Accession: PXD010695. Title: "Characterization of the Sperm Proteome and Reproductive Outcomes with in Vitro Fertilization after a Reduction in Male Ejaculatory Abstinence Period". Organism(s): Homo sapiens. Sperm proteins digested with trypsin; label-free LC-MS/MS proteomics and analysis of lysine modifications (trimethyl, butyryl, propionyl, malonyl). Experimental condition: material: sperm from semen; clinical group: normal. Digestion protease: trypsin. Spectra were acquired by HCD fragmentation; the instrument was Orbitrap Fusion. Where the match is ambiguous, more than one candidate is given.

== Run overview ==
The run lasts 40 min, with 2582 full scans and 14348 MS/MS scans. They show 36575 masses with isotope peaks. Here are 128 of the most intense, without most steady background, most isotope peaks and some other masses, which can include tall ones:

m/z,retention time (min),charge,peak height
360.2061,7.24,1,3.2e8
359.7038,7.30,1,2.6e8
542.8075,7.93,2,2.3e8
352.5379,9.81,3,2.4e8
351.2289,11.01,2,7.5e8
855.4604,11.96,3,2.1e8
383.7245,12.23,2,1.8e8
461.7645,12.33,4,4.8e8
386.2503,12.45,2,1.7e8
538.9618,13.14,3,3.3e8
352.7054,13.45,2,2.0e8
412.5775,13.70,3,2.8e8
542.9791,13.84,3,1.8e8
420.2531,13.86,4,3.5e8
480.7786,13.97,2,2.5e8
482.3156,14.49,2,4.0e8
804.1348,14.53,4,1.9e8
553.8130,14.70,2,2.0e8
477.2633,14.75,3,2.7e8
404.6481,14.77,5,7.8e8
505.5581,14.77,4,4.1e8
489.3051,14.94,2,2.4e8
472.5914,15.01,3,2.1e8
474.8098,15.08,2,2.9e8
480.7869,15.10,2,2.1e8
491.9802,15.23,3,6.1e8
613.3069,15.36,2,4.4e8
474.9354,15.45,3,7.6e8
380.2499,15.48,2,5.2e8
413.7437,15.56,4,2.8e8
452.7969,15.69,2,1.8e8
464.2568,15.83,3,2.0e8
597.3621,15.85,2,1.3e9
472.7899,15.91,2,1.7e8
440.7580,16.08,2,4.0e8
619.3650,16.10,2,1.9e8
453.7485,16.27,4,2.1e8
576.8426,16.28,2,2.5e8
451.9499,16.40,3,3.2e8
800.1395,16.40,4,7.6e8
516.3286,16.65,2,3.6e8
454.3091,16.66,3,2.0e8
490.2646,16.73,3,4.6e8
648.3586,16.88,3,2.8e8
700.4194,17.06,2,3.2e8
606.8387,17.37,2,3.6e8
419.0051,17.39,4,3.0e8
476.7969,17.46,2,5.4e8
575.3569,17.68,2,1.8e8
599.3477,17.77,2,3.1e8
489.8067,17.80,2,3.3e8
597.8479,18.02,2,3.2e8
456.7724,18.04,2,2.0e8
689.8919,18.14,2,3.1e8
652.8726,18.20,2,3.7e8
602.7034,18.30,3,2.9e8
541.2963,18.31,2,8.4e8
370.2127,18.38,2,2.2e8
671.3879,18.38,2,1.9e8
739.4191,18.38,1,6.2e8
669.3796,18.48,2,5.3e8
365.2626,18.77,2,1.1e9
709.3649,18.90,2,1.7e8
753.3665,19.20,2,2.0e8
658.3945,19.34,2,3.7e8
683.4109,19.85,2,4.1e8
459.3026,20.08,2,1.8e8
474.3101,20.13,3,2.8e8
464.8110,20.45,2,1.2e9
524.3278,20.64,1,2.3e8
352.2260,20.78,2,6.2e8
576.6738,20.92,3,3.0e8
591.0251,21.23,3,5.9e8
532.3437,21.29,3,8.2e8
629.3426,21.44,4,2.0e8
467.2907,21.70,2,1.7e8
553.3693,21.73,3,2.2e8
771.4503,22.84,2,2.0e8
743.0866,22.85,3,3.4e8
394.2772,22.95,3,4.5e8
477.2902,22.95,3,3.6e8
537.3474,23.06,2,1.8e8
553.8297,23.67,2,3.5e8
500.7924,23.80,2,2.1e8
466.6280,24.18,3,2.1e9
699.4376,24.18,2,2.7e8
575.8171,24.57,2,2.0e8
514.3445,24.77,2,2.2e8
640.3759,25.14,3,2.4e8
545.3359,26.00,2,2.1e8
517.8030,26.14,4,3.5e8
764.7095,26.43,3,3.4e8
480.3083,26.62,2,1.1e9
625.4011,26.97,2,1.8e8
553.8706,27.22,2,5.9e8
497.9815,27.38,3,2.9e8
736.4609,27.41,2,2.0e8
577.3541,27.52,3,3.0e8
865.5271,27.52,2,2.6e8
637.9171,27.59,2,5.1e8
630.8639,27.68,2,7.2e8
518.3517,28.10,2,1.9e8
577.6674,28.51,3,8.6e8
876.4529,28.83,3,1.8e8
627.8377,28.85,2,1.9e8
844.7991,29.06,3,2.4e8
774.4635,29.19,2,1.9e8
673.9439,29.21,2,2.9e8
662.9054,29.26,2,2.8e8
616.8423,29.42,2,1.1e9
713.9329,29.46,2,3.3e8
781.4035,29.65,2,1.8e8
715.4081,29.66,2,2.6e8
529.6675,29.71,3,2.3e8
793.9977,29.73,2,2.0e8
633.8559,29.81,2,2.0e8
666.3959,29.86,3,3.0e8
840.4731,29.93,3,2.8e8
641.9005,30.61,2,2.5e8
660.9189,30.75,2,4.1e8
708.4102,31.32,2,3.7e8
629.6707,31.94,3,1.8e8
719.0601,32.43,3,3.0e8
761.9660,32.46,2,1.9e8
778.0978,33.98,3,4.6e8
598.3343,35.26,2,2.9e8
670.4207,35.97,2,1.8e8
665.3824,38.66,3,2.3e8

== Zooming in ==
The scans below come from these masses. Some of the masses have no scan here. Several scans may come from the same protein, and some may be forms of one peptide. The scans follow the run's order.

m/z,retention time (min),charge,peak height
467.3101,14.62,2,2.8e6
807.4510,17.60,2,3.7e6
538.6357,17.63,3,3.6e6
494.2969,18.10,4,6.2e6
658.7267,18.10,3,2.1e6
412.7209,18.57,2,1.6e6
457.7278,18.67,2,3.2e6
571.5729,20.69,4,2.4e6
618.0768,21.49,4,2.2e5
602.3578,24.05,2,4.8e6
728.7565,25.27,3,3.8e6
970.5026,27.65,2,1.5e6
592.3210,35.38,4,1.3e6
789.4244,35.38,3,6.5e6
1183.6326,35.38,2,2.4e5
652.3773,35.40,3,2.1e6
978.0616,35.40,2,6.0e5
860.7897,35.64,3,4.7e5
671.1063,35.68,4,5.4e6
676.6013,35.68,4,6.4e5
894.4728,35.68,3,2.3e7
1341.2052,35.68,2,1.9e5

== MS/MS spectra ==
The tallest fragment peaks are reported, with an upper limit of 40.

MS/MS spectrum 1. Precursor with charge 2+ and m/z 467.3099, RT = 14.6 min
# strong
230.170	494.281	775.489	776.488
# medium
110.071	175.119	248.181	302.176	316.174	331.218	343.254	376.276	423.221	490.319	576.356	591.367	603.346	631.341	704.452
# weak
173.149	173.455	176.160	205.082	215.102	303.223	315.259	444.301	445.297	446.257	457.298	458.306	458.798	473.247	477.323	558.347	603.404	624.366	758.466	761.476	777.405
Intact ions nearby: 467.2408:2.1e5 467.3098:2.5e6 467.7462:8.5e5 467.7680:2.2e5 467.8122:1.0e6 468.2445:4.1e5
Ranking: not identified

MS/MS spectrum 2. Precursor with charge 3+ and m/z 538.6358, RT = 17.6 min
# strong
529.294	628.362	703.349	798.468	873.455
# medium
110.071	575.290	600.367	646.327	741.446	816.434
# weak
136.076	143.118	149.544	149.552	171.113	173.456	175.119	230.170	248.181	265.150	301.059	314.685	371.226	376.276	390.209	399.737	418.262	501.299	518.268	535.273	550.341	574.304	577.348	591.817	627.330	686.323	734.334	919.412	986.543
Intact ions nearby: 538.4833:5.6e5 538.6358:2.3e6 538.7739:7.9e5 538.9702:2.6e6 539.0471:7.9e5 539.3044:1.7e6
Ranking:
* [+229.1629]-NGQVIGIGAGQQSR, almost certain
From: Bifunctional purine biosynthesis protein ATIC (ATIC, P31939)
Fragment assignments: 175.119 -> y1, 390.209 -> y3, 518.268 -> y4, 575.290 -> y5, 646.327 -> y6, 703.349 -> y7, 816.434 -> y8, 873.455 -> y9, 986.543 -> y10, 529.294 -> b3, 628.362 -> b4, 741.446 -> b5, 798.468 -> b6, 686.323 -> y7-NH3, 627.330 -> y13-NH3++, 501.299 -> a3, 600.367 -> a4, 143.118 -> internal-IG-CO, 171.113 -> internal-IG, 230.170 -> cleaved tag

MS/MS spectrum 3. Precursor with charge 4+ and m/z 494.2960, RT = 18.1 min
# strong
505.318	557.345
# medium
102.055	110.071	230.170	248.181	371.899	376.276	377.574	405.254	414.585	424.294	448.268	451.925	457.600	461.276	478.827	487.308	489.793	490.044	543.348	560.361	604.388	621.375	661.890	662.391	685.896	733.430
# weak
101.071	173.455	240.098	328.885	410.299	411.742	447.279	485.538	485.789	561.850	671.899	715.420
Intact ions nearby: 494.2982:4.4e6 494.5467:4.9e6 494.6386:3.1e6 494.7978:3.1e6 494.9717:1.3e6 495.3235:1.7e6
Ranking:
* [+229.1629]-K[+229.1629]LFHEQEVEK[+229.1629], almost certain
From: Armadillo repeat-containing protein 3 (ARMC3, Q5W041)
Fragment assignments: 376.276 -> y1, 505.318 -> y2, 604.388 -> y3, 733.430 -> y4, 424.294 -> b3++, 328.885 -> b4+++, 557.345 -> b5++, 371.899 -> b5+++, 621.375 -> b6++, 414.585 -> b6+++, 685.896 -> b7++, 457.600 -> b7+++, 487.308 -> y2-H2O, 715.420 -> y4-H2O, 489.793 -> precursor-H2O++++, 490.044 -> precursor-NH3++++, 101.071 -> immonium Q, 102.055 -> immonium E, 110.071 -> immonium H, 230.170 -> cleaved tag

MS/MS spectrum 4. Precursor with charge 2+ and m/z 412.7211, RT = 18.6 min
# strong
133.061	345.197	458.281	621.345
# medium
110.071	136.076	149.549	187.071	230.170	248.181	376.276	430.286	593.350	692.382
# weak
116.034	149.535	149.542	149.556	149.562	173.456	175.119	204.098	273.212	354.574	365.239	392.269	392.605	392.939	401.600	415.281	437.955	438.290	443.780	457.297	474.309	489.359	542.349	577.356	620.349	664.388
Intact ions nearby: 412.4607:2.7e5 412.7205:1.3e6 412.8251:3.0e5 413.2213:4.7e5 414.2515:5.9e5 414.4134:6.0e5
Ranking: unassigned

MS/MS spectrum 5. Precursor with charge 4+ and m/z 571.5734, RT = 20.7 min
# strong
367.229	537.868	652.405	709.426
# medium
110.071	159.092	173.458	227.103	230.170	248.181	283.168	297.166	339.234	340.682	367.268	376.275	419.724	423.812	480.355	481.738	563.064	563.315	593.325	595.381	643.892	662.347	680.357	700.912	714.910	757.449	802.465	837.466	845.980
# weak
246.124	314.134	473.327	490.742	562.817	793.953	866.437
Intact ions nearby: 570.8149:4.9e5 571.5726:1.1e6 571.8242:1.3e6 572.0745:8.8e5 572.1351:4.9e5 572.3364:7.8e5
Ranking:
* [+229.1629]-HPESWNNDDILK[+229.1629]K[+229.1629], almost certain
From: Sperm equatorial segment protein 1 (SPESP1, Q6UW49)
Fragment assignments: 376.275 -> y1, 367.268 -> y2++, 423.812 -> y3++, 480.355 -> y4++, 537.868 -> y5++, 595.381 -> y6++, 652.405 -> y7++, 709.426 -> y8++, 802.465 -> y9++, 845.980 -> y10++, 367.229 -> b1, 593.325 -> b3, 297.166 -> b3++, 680.357 -> b4, 340.682 -> b4++, 866.437 -> b5, 490.742 -> b6++, 643.892 -> y7-NH3++, 700.912 -> y8-NH3++, 793.953 -> y9-NH3++, 837.466 -> y10-NH3++, 662.347 -> b4-H2O, 481.738 -> b6-H2O++, 339.234 -> a1, 227.103 -> internal-PE, 314.134 -> internal-PES, 110.071 -> immonium H, 159.092 -> immonium W, 230.170 -> cleaved tag

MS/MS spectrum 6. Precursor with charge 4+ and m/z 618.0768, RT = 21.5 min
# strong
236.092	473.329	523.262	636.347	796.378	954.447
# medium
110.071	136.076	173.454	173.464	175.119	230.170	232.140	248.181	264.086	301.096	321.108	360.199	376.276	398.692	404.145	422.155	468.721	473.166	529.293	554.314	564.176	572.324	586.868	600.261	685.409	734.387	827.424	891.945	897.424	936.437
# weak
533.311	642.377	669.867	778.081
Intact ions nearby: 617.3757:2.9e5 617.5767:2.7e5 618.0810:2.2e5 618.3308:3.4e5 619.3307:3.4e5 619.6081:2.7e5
Ranking:
* [+229.1629]-GTPSIEDAESWHAK[+229.1629]PMPR as its M+2 isotope, highly likely
From: Transketolase-like protein 1 (TKTL1, P51854)
Fragment assignments: 175.119 -> y1, 533.311 -> y7++, 669.867 -> y9++, 734.387 -> y10++, 827.424 -> y12++, 891.945 -> y13++, 572.324 -> b4, 685.409 -> b5, 554.314 -> b4-H2O, 110.071 -> immonium H, 230.170 -> cleaved tag

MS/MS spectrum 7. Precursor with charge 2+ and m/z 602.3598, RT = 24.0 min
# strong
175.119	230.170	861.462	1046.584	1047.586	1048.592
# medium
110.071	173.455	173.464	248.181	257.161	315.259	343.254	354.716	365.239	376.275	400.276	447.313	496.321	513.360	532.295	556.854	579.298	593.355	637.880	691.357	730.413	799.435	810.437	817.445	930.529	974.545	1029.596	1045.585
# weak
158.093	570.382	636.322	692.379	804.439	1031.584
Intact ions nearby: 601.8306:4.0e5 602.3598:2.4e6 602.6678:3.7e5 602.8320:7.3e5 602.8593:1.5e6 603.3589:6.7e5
Ranking:
* [+229.1629]-IGIGC[+57.0215]SLVR, almost certain
From: Armadillo repeat-containing protein 3 (ARMC3, Q5W041)
Fragment assignments: 175.119 -> y1, 691.357 -> y6, 804.439 -> y7, 861.462 -> y8, 343.254 -> b1, 400.276 -> b2, 513.360 -> b3, 570.382 -> b4, 730.413 -> b5, 817.445 -> b6, 930.529 -> b7, 1029.596 -> b8, 158.093 -> y1-NH3, 257.161 -> y2-NH3, 799.435 -> b6-H2O, 315.259 -> a1, 593.355 -> precursor-H2O++, 230.170 -> cleaved tag

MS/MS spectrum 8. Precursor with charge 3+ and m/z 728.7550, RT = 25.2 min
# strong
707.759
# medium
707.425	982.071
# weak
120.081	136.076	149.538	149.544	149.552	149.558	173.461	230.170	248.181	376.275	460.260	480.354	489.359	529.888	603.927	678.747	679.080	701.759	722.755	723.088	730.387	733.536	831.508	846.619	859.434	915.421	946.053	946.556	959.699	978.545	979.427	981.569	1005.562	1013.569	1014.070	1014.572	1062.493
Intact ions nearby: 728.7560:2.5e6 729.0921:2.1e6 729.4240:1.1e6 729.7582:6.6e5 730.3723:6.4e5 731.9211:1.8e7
Ranking:
* [+229.1629]-TEM[+15.9949]ENEFVLIK[+229.1629]K[+229.1629], highly likely
From: Keratin, type II cytoskeletal 8 (KRT8, P05787) (or a close relative)
Fragment assignments: 376.275 -> y1, 733.536 -> y2, 846.619 -> y3, 959.699 -> y4, 480.354 -> y4++, 529.888 -> y5++, 460.260 -> b2, 979.427 -> b6, 915.421 -> b6-CH4SO, 1062.493 -> b7-CH4SO, 707.425 -> precursor-CH4SO+++, 722.755 -> precursor-H2O+++, 723.088 -> precursor-NH3+++, 120.081 -> immonium F, 230.170 -> cleaved tag, 707.759 -> precursor-CH4SO+++ 13C

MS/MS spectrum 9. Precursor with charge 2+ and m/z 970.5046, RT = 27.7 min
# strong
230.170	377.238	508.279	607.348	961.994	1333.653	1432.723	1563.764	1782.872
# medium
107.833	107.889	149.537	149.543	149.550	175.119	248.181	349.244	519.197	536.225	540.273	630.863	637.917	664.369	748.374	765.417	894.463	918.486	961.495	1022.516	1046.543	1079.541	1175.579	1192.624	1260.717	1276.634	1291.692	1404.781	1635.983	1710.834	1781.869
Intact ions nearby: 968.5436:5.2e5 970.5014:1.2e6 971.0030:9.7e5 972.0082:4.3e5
Ranking:
* [+229.1629]-FMVGTEQGIVISC[+57.0215]NR, almost certain
From: Dynein axonemal intermediate chain 2 (DNAI2, Q9GZS0)
Fragment assignments: 175.119 -> y1, 536.225 -> y4, 748.374 -> y6, 918.486 -> y8, 1046.543 -> y9, 1175.579 -> y10, 1276.634 -> y11, 1333.653 -> y12, 1432.723 -> y13, 1563.764 -> y14, 377.238 -> b1, 508.279 -> b2, 607.348 -> b3, 664.369 -> b4, 765.417 -> b5, 894.463 -> b6, 1022.516 -> b7, 1079.541 -> b8, 1192.624 -> b9, 1291.692 -> b10, 1404.781 -> b11, 519.197 -> y4-NH3, 349.244 -> a1, 961.495 -> precursor-H2O++, 961.994 -> precursor-NH3++, 230.170 -> cleaved tag

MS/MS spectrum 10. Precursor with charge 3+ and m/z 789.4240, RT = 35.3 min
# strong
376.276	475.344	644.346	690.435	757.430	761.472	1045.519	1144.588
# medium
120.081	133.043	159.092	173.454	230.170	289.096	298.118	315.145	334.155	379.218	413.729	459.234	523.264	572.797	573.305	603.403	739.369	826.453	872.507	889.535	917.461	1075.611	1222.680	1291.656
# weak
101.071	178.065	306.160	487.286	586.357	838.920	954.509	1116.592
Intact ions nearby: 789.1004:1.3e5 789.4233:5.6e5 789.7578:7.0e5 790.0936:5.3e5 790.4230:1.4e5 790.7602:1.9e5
Ranking:
* [+229.1629]-DVEALC[+57.0215]QVFWQASQVK[+229.1629], almost certain
From: Transketolase-like protein 1 (TKTL1, P51854)
Fragment assignments: 376.276 -> y1, 475.344 -> y2, 603.403 -> y3, 690.435 -> y4, 761.472 -> y5, 889.535 -> y6, 1075.611 -> y7, 1222.680 -> y8, 573.305 -> b3, 644.346 -> b4, 757.430 -> b5, 917.461 -> b6, 1045.519 -> b7, 1144.588 -> b8, 1291.656 -> b9, 872.507 -> y6-NH3, 1116.592 -> a8, 289.096 -> internal-C[+57.0215]Q, 306.160 -> internal-FW-CO, 315.145 -> internal-WQ, 334.155 -> internal-FW, 101.071 -> immonium Q, 120.081 -> immonium F, 133.043 -> immonium C(cam), 159.092 -> immonium W, 230.170 -> cleaved tag

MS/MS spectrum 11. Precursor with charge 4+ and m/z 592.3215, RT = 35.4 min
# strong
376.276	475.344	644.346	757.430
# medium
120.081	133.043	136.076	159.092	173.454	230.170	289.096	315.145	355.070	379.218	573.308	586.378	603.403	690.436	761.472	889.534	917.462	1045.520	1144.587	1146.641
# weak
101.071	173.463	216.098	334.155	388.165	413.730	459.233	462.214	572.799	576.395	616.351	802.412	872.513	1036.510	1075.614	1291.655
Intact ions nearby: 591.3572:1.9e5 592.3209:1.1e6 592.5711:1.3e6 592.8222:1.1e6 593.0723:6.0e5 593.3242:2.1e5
Same neutral mass as scan 10, at another charge and at about the same time. The peaks in common include that scan's b9, y1, y2, y3, y4, y5, y6 and y7.
Ranking:
* [+229.1629]-DVEALC[+57.0215]QVFWQASQVK[+229.1629], almost certain
From: Transketolase-like protein 1 (TKTL1, P51854)
Fragment assignments: 376.276 -> y1, 475.344 -> y2, 603.403 -> y3, 690.436 -> y4, 761.472 -> y5, 889.534 -> y6, 1075.614 -> y7, 573.308 -> b3, 644.346 -> b4, 757.430 -> b5, 917.462 -> b6, 1045.520 -> b7, 1144.587 -> b8, 1291.655 -> b9, 586.378 -> y3-NH3, 872.513 -> y6-NH3, 616.351 -> a4, 216.098 -> internal-SQ, 289.096 -> internal-C[+57.0215]Q, 315.145 -> internal-WQ, 334.155 -> internal-FW, 388.165 -> internal-C[+57.0215]QV, 462.214 -> internal-FWQ, 101.071 -> immonium Q, 120.081 -> immonium F, 133.043 -> immonium C(cam), 159.092 -> immonium W, 230.170 -> cleaved tag

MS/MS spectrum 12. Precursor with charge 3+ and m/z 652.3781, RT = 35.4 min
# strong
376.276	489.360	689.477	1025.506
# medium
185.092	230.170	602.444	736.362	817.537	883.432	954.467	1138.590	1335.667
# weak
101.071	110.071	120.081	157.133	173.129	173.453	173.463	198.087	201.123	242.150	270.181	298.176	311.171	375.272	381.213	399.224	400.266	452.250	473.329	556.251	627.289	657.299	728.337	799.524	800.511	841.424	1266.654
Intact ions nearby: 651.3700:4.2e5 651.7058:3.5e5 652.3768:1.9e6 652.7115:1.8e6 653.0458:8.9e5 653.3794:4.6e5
Ranking:
* [+42.0106]-AALTAEHFAALQSLLK[+229.1629], almost certain
From: COMM domain-containing protein 9 (COMMD9, Q9P000)
Fragment assignments: 376.276 -> y1, 489.360 -> y2, 602.444 -> y3, 689.477 -> y4, 817.537 -> y5, 185.092 -> b2, 298.176 -> b3, 399.224 -> b4, 736.362 -> b7, 883.432 -> b8, 954.467 -> b9, 1025.506 -> b10, 1138.590 -> b11, 1266.654 -> b12, 799.524 -> y5-H2O, 800.511 -> y5-NH3, 400.266 -> y5-H2O++, 381.213 -> b4-H2O, 452.250 -> b5-H2O, 1335.667 -> b13-H2O, 270.181 -> a3, 173.129 -> internal-SL-CO, 201.123 -> internal-SL, 242.150 -> internal-LQ, 101.071 -> immonium Q, 110.071 -> immonium H, 120.081 -> immonium F, 230.170 -> cleaved tag

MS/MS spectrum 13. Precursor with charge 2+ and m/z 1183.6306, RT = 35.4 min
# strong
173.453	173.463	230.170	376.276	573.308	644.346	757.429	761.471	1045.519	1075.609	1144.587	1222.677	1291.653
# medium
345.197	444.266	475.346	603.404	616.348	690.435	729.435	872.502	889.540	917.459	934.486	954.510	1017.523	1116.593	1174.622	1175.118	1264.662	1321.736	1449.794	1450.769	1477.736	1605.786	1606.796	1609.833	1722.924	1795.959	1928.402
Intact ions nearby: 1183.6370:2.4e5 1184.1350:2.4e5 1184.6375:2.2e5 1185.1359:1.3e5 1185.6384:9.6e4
Same neutral mass as scan 10, in a different charge state and at about the same time. Recurring here: scan 10's b9, y1, y2, y3, y4, y5, y7 and y8.
Ranking:
* [+229.1629]-DVEALC[+57.0215]QVFWQASQVK[+229.1629], almost certain
From: Transketolase-like protein 1 (TKTL1, P51854)
Fragment assignments: 376.276 -> y1, 475.346 -> y2, 603.404 -> y3, 690.435 -> y4, 761.471 -> y5, 1075.609 -> y7, 1222.677 -> y8, 1321.736 -> y9, 1449.794 -> y10, 1609.833 -> y11, 1722.924 -> y12, 345.197 -> b1, 444.266 -> b2, 573.308 -> b3, 644.346 -> b4, 757.429 -> b5, 917.459 -> b6, 1045.519 -> b7, 1144.587 -> b8, 1291.653 -> b9, 1477.736 -> b10, 1605.786 -> b11, 872.502 -> y6-NH3, 616.348 -> a4, 729.435 -> a5, 1017.523 -> a7, 1116.593 -> a8, 1174.622 -> precursor-H2O++, 1175.118 -> precursor-NH3++, 230.170 -> cleaved tag, 1606.796 -> b11 13C

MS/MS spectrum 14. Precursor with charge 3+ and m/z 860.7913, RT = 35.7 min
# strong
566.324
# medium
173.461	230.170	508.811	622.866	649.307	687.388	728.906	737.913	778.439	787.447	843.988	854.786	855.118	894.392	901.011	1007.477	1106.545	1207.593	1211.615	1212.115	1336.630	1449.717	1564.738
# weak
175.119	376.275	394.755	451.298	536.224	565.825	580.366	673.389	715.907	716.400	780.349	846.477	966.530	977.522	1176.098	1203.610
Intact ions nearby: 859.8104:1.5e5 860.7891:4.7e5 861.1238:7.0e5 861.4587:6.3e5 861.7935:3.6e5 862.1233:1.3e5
Ranking:
* [+229.1629]-SNK[+229.1629]IDDIETVINMLC[+57.0215]NSR, almost certain
From: Sperm equatorial segment protein 1 (SPESP1, Q6UW49)
Fragment assignments: 175.119 -> y1, 536.224 -> y4, 649.307 -> y5, 780.349 -> y6, 894.392 -> y7, 1007.477 -> y8, 1106.545 -> y9, 1207.593 -> y10, 1336.630 -> y11, 1449.717 -> y12, 1564.738 -> y13, 394.755 -> b3++, 451.298 -> b4++, 508.811 -> b5++, 566.324 -> b6++, 622.866 -> b7++, 687.388 -> b8++, 737.913 -> b9++, 787.447 -> b10++, 843.988 -> b11++, 901.011 -> b12++, 966.530 -> b13++, 728.906 -> b9-H2O++, 778.439 -> b10-H2O++, 854.786 -> precursor-H2O+++, 855.118 -> precursor-NH3+++, 230.170 -> cleaved tag

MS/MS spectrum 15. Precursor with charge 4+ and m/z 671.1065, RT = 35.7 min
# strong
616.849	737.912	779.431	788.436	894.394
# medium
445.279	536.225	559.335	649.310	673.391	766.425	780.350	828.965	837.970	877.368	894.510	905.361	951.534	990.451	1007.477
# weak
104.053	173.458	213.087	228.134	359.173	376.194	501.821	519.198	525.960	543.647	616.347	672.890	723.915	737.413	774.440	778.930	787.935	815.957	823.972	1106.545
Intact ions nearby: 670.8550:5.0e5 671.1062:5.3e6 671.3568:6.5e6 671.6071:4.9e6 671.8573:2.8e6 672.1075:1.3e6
Relative to scan 14, the neutral mass is about 101.04 Da heavier. Shared peaks include scan 14's y4, y5, y6, y7, y8 and y9. Shifted by that mass, divided by the ion's charge: that scan's b3++ to 445.279 (b4++ here), b4++ to 501.821 (b5++ here), b5++ to 559.335 (b6++ here), b6++ to 616.849 (b7++ here), b7++ to 673.391 (b8++ here).
Ranking:
* [+229.1629]-TSNK[+229.1629]IDDIETVINMLC[+57.0215]NSR, almost certain
From: Sperm equatorial segment protein 1 (SPESP1, Q6UW49)
Fragment assignments: 376.194 -> y3, 536.225 -> y4, 649.310 -> y5, 780.350 -> y6, 894.394 -> y7, 1007.477 -> y8, 1106.545 -> y9, 445.279 -> b4++, 501.821 -> b5++, 559.335 -> b6++, 616.849 -> b7++, 673.391 -> b8++, 737.912 -> b9++, 788.436 -> b10++, 837.970 -> b11++, 894.510 -> b12++, 951.534 -> b13++, 519.198 -> y4-NH3, 877.368 -> y7-NH3, 990.451 -> y8-NH3, 779.431 -> b10-H2O++, 828.965 -> b11-H2O++, 228.134 -> internal-IN, 359.173 -> internal-INM, 104.053 -> immonium M

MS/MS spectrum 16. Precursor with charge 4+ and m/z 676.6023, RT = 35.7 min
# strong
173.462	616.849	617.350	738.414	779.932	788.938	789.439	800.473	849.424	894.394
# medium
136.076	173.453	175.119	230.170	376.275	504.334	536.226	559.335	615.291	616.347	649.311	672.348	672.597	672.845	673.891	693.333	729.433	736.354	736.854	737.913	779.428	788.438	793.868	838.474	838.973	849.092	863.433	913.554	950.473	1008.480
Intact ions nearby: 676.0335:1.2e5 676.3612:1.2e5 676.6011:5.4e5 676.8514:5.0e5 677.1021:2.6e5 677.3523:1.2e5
Ranking: no reliable match

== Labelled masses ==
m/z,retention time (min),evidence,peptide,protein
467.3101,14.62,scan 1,unknown,-
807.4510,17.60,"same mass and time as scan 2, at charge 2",[+229.1629]-NGQVIGIGAGQQSR,ATIC
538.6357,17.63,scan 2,[+229.1629]-NGQVIGIGAGQQSR,ATIC
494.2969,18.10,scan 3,[+229.1629]-K[+229.1629]LFHEQEVEK[+229.1629],ARMC3
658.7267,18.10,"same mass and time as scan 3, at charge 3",[+229.1629]-K[+229.1629]LFHEQEVEK[+229.1629],ARMC3
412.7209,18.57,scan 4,unknown,-
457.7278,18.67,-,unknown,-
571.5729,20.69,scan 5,[+229.1629]-HPESWNNDDILK[+229.1629]K[+229.1629],SPESP1
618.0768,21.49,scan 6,[+229.1629]-GTPSIEDAESWHAK[+229.1629]PMPR as its M+2 isotope,TKTL1
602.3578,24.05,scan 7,[+229.1629]-IGIGC[+57.0215]SLVR,ARMC3
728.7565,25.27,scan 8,[+229.1629]-TEM[+15.9949]ENEFVLIK[+229.1629]K[+229.1629],KRT8 (or a close relative)
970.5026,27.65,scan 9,[+229.1629]-FMVGTEQGIVISC[+57.0215]NR,DNAI2
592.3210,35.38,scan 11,[+229.1629]-DVEALC[+57.0215]QVFWQASQVK[+229.1629],TKTL1
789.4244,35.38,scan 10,[+229.1629]-DVEALC[+57.0215]QVFWQASQVK[+229.1629],TKTL1
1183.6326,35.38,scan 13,[+229.1629]-DVEALC[+57.0215]QVFWQASQVK[+229.1629],TKTL1
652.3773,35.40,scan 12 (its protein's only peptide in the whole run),[+42.0106]-AALTAEHFAALQSLLK[+229.1629],COMMD9 (rests on one peptide)
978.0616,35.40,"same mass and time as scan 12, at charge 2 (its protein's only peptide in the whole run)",[+42.0106]-AALTAEHFAALQSLLK[+229.1629],COMMD9 (rests on one peptide)
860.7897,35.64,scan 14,[+229.1629]-SNK[+229.1629]IDDIETVINMLC[+57.0215]NSR,SPESP1
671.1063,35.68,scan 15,[+229.1629]-TSNK[+229.1629]IDDIETVINMLC[+57.0215]NSR,SPESP1
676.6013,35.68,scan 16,unknown,-
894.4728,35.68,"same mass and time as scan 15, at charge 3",[+229.1629]-TSNK[+229.1629]IDDIETVINMLC[+57.0215]NSR,SPESP1
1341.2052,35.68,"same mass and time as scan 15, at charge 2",[+229.1629]-TSNK[+229.1629]IDDIETVINMLC[+57.0215]NSR,SPESP1

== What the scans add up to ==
- Scans 3 and 7: 2 peptides of Armadillo repeat-containing protein 3 (ARMC3, Q5W041). These scans cover residues 310-319 and 809-817 of its 872 residues.
- Scans 5, 14 and 15: 3 peptides of Sperm equatorial segment protein 1 (SPESP1, Q6UW49). These scans cover residues 217-229 and 289-307 of its 350 residues.
- Scans 6, 10, 11 and 13: 2 peptides of Transketolase-like protein 1 (TKTL1, P51854). These scans cover residues 191-206 and 221-238 of its 596 residues.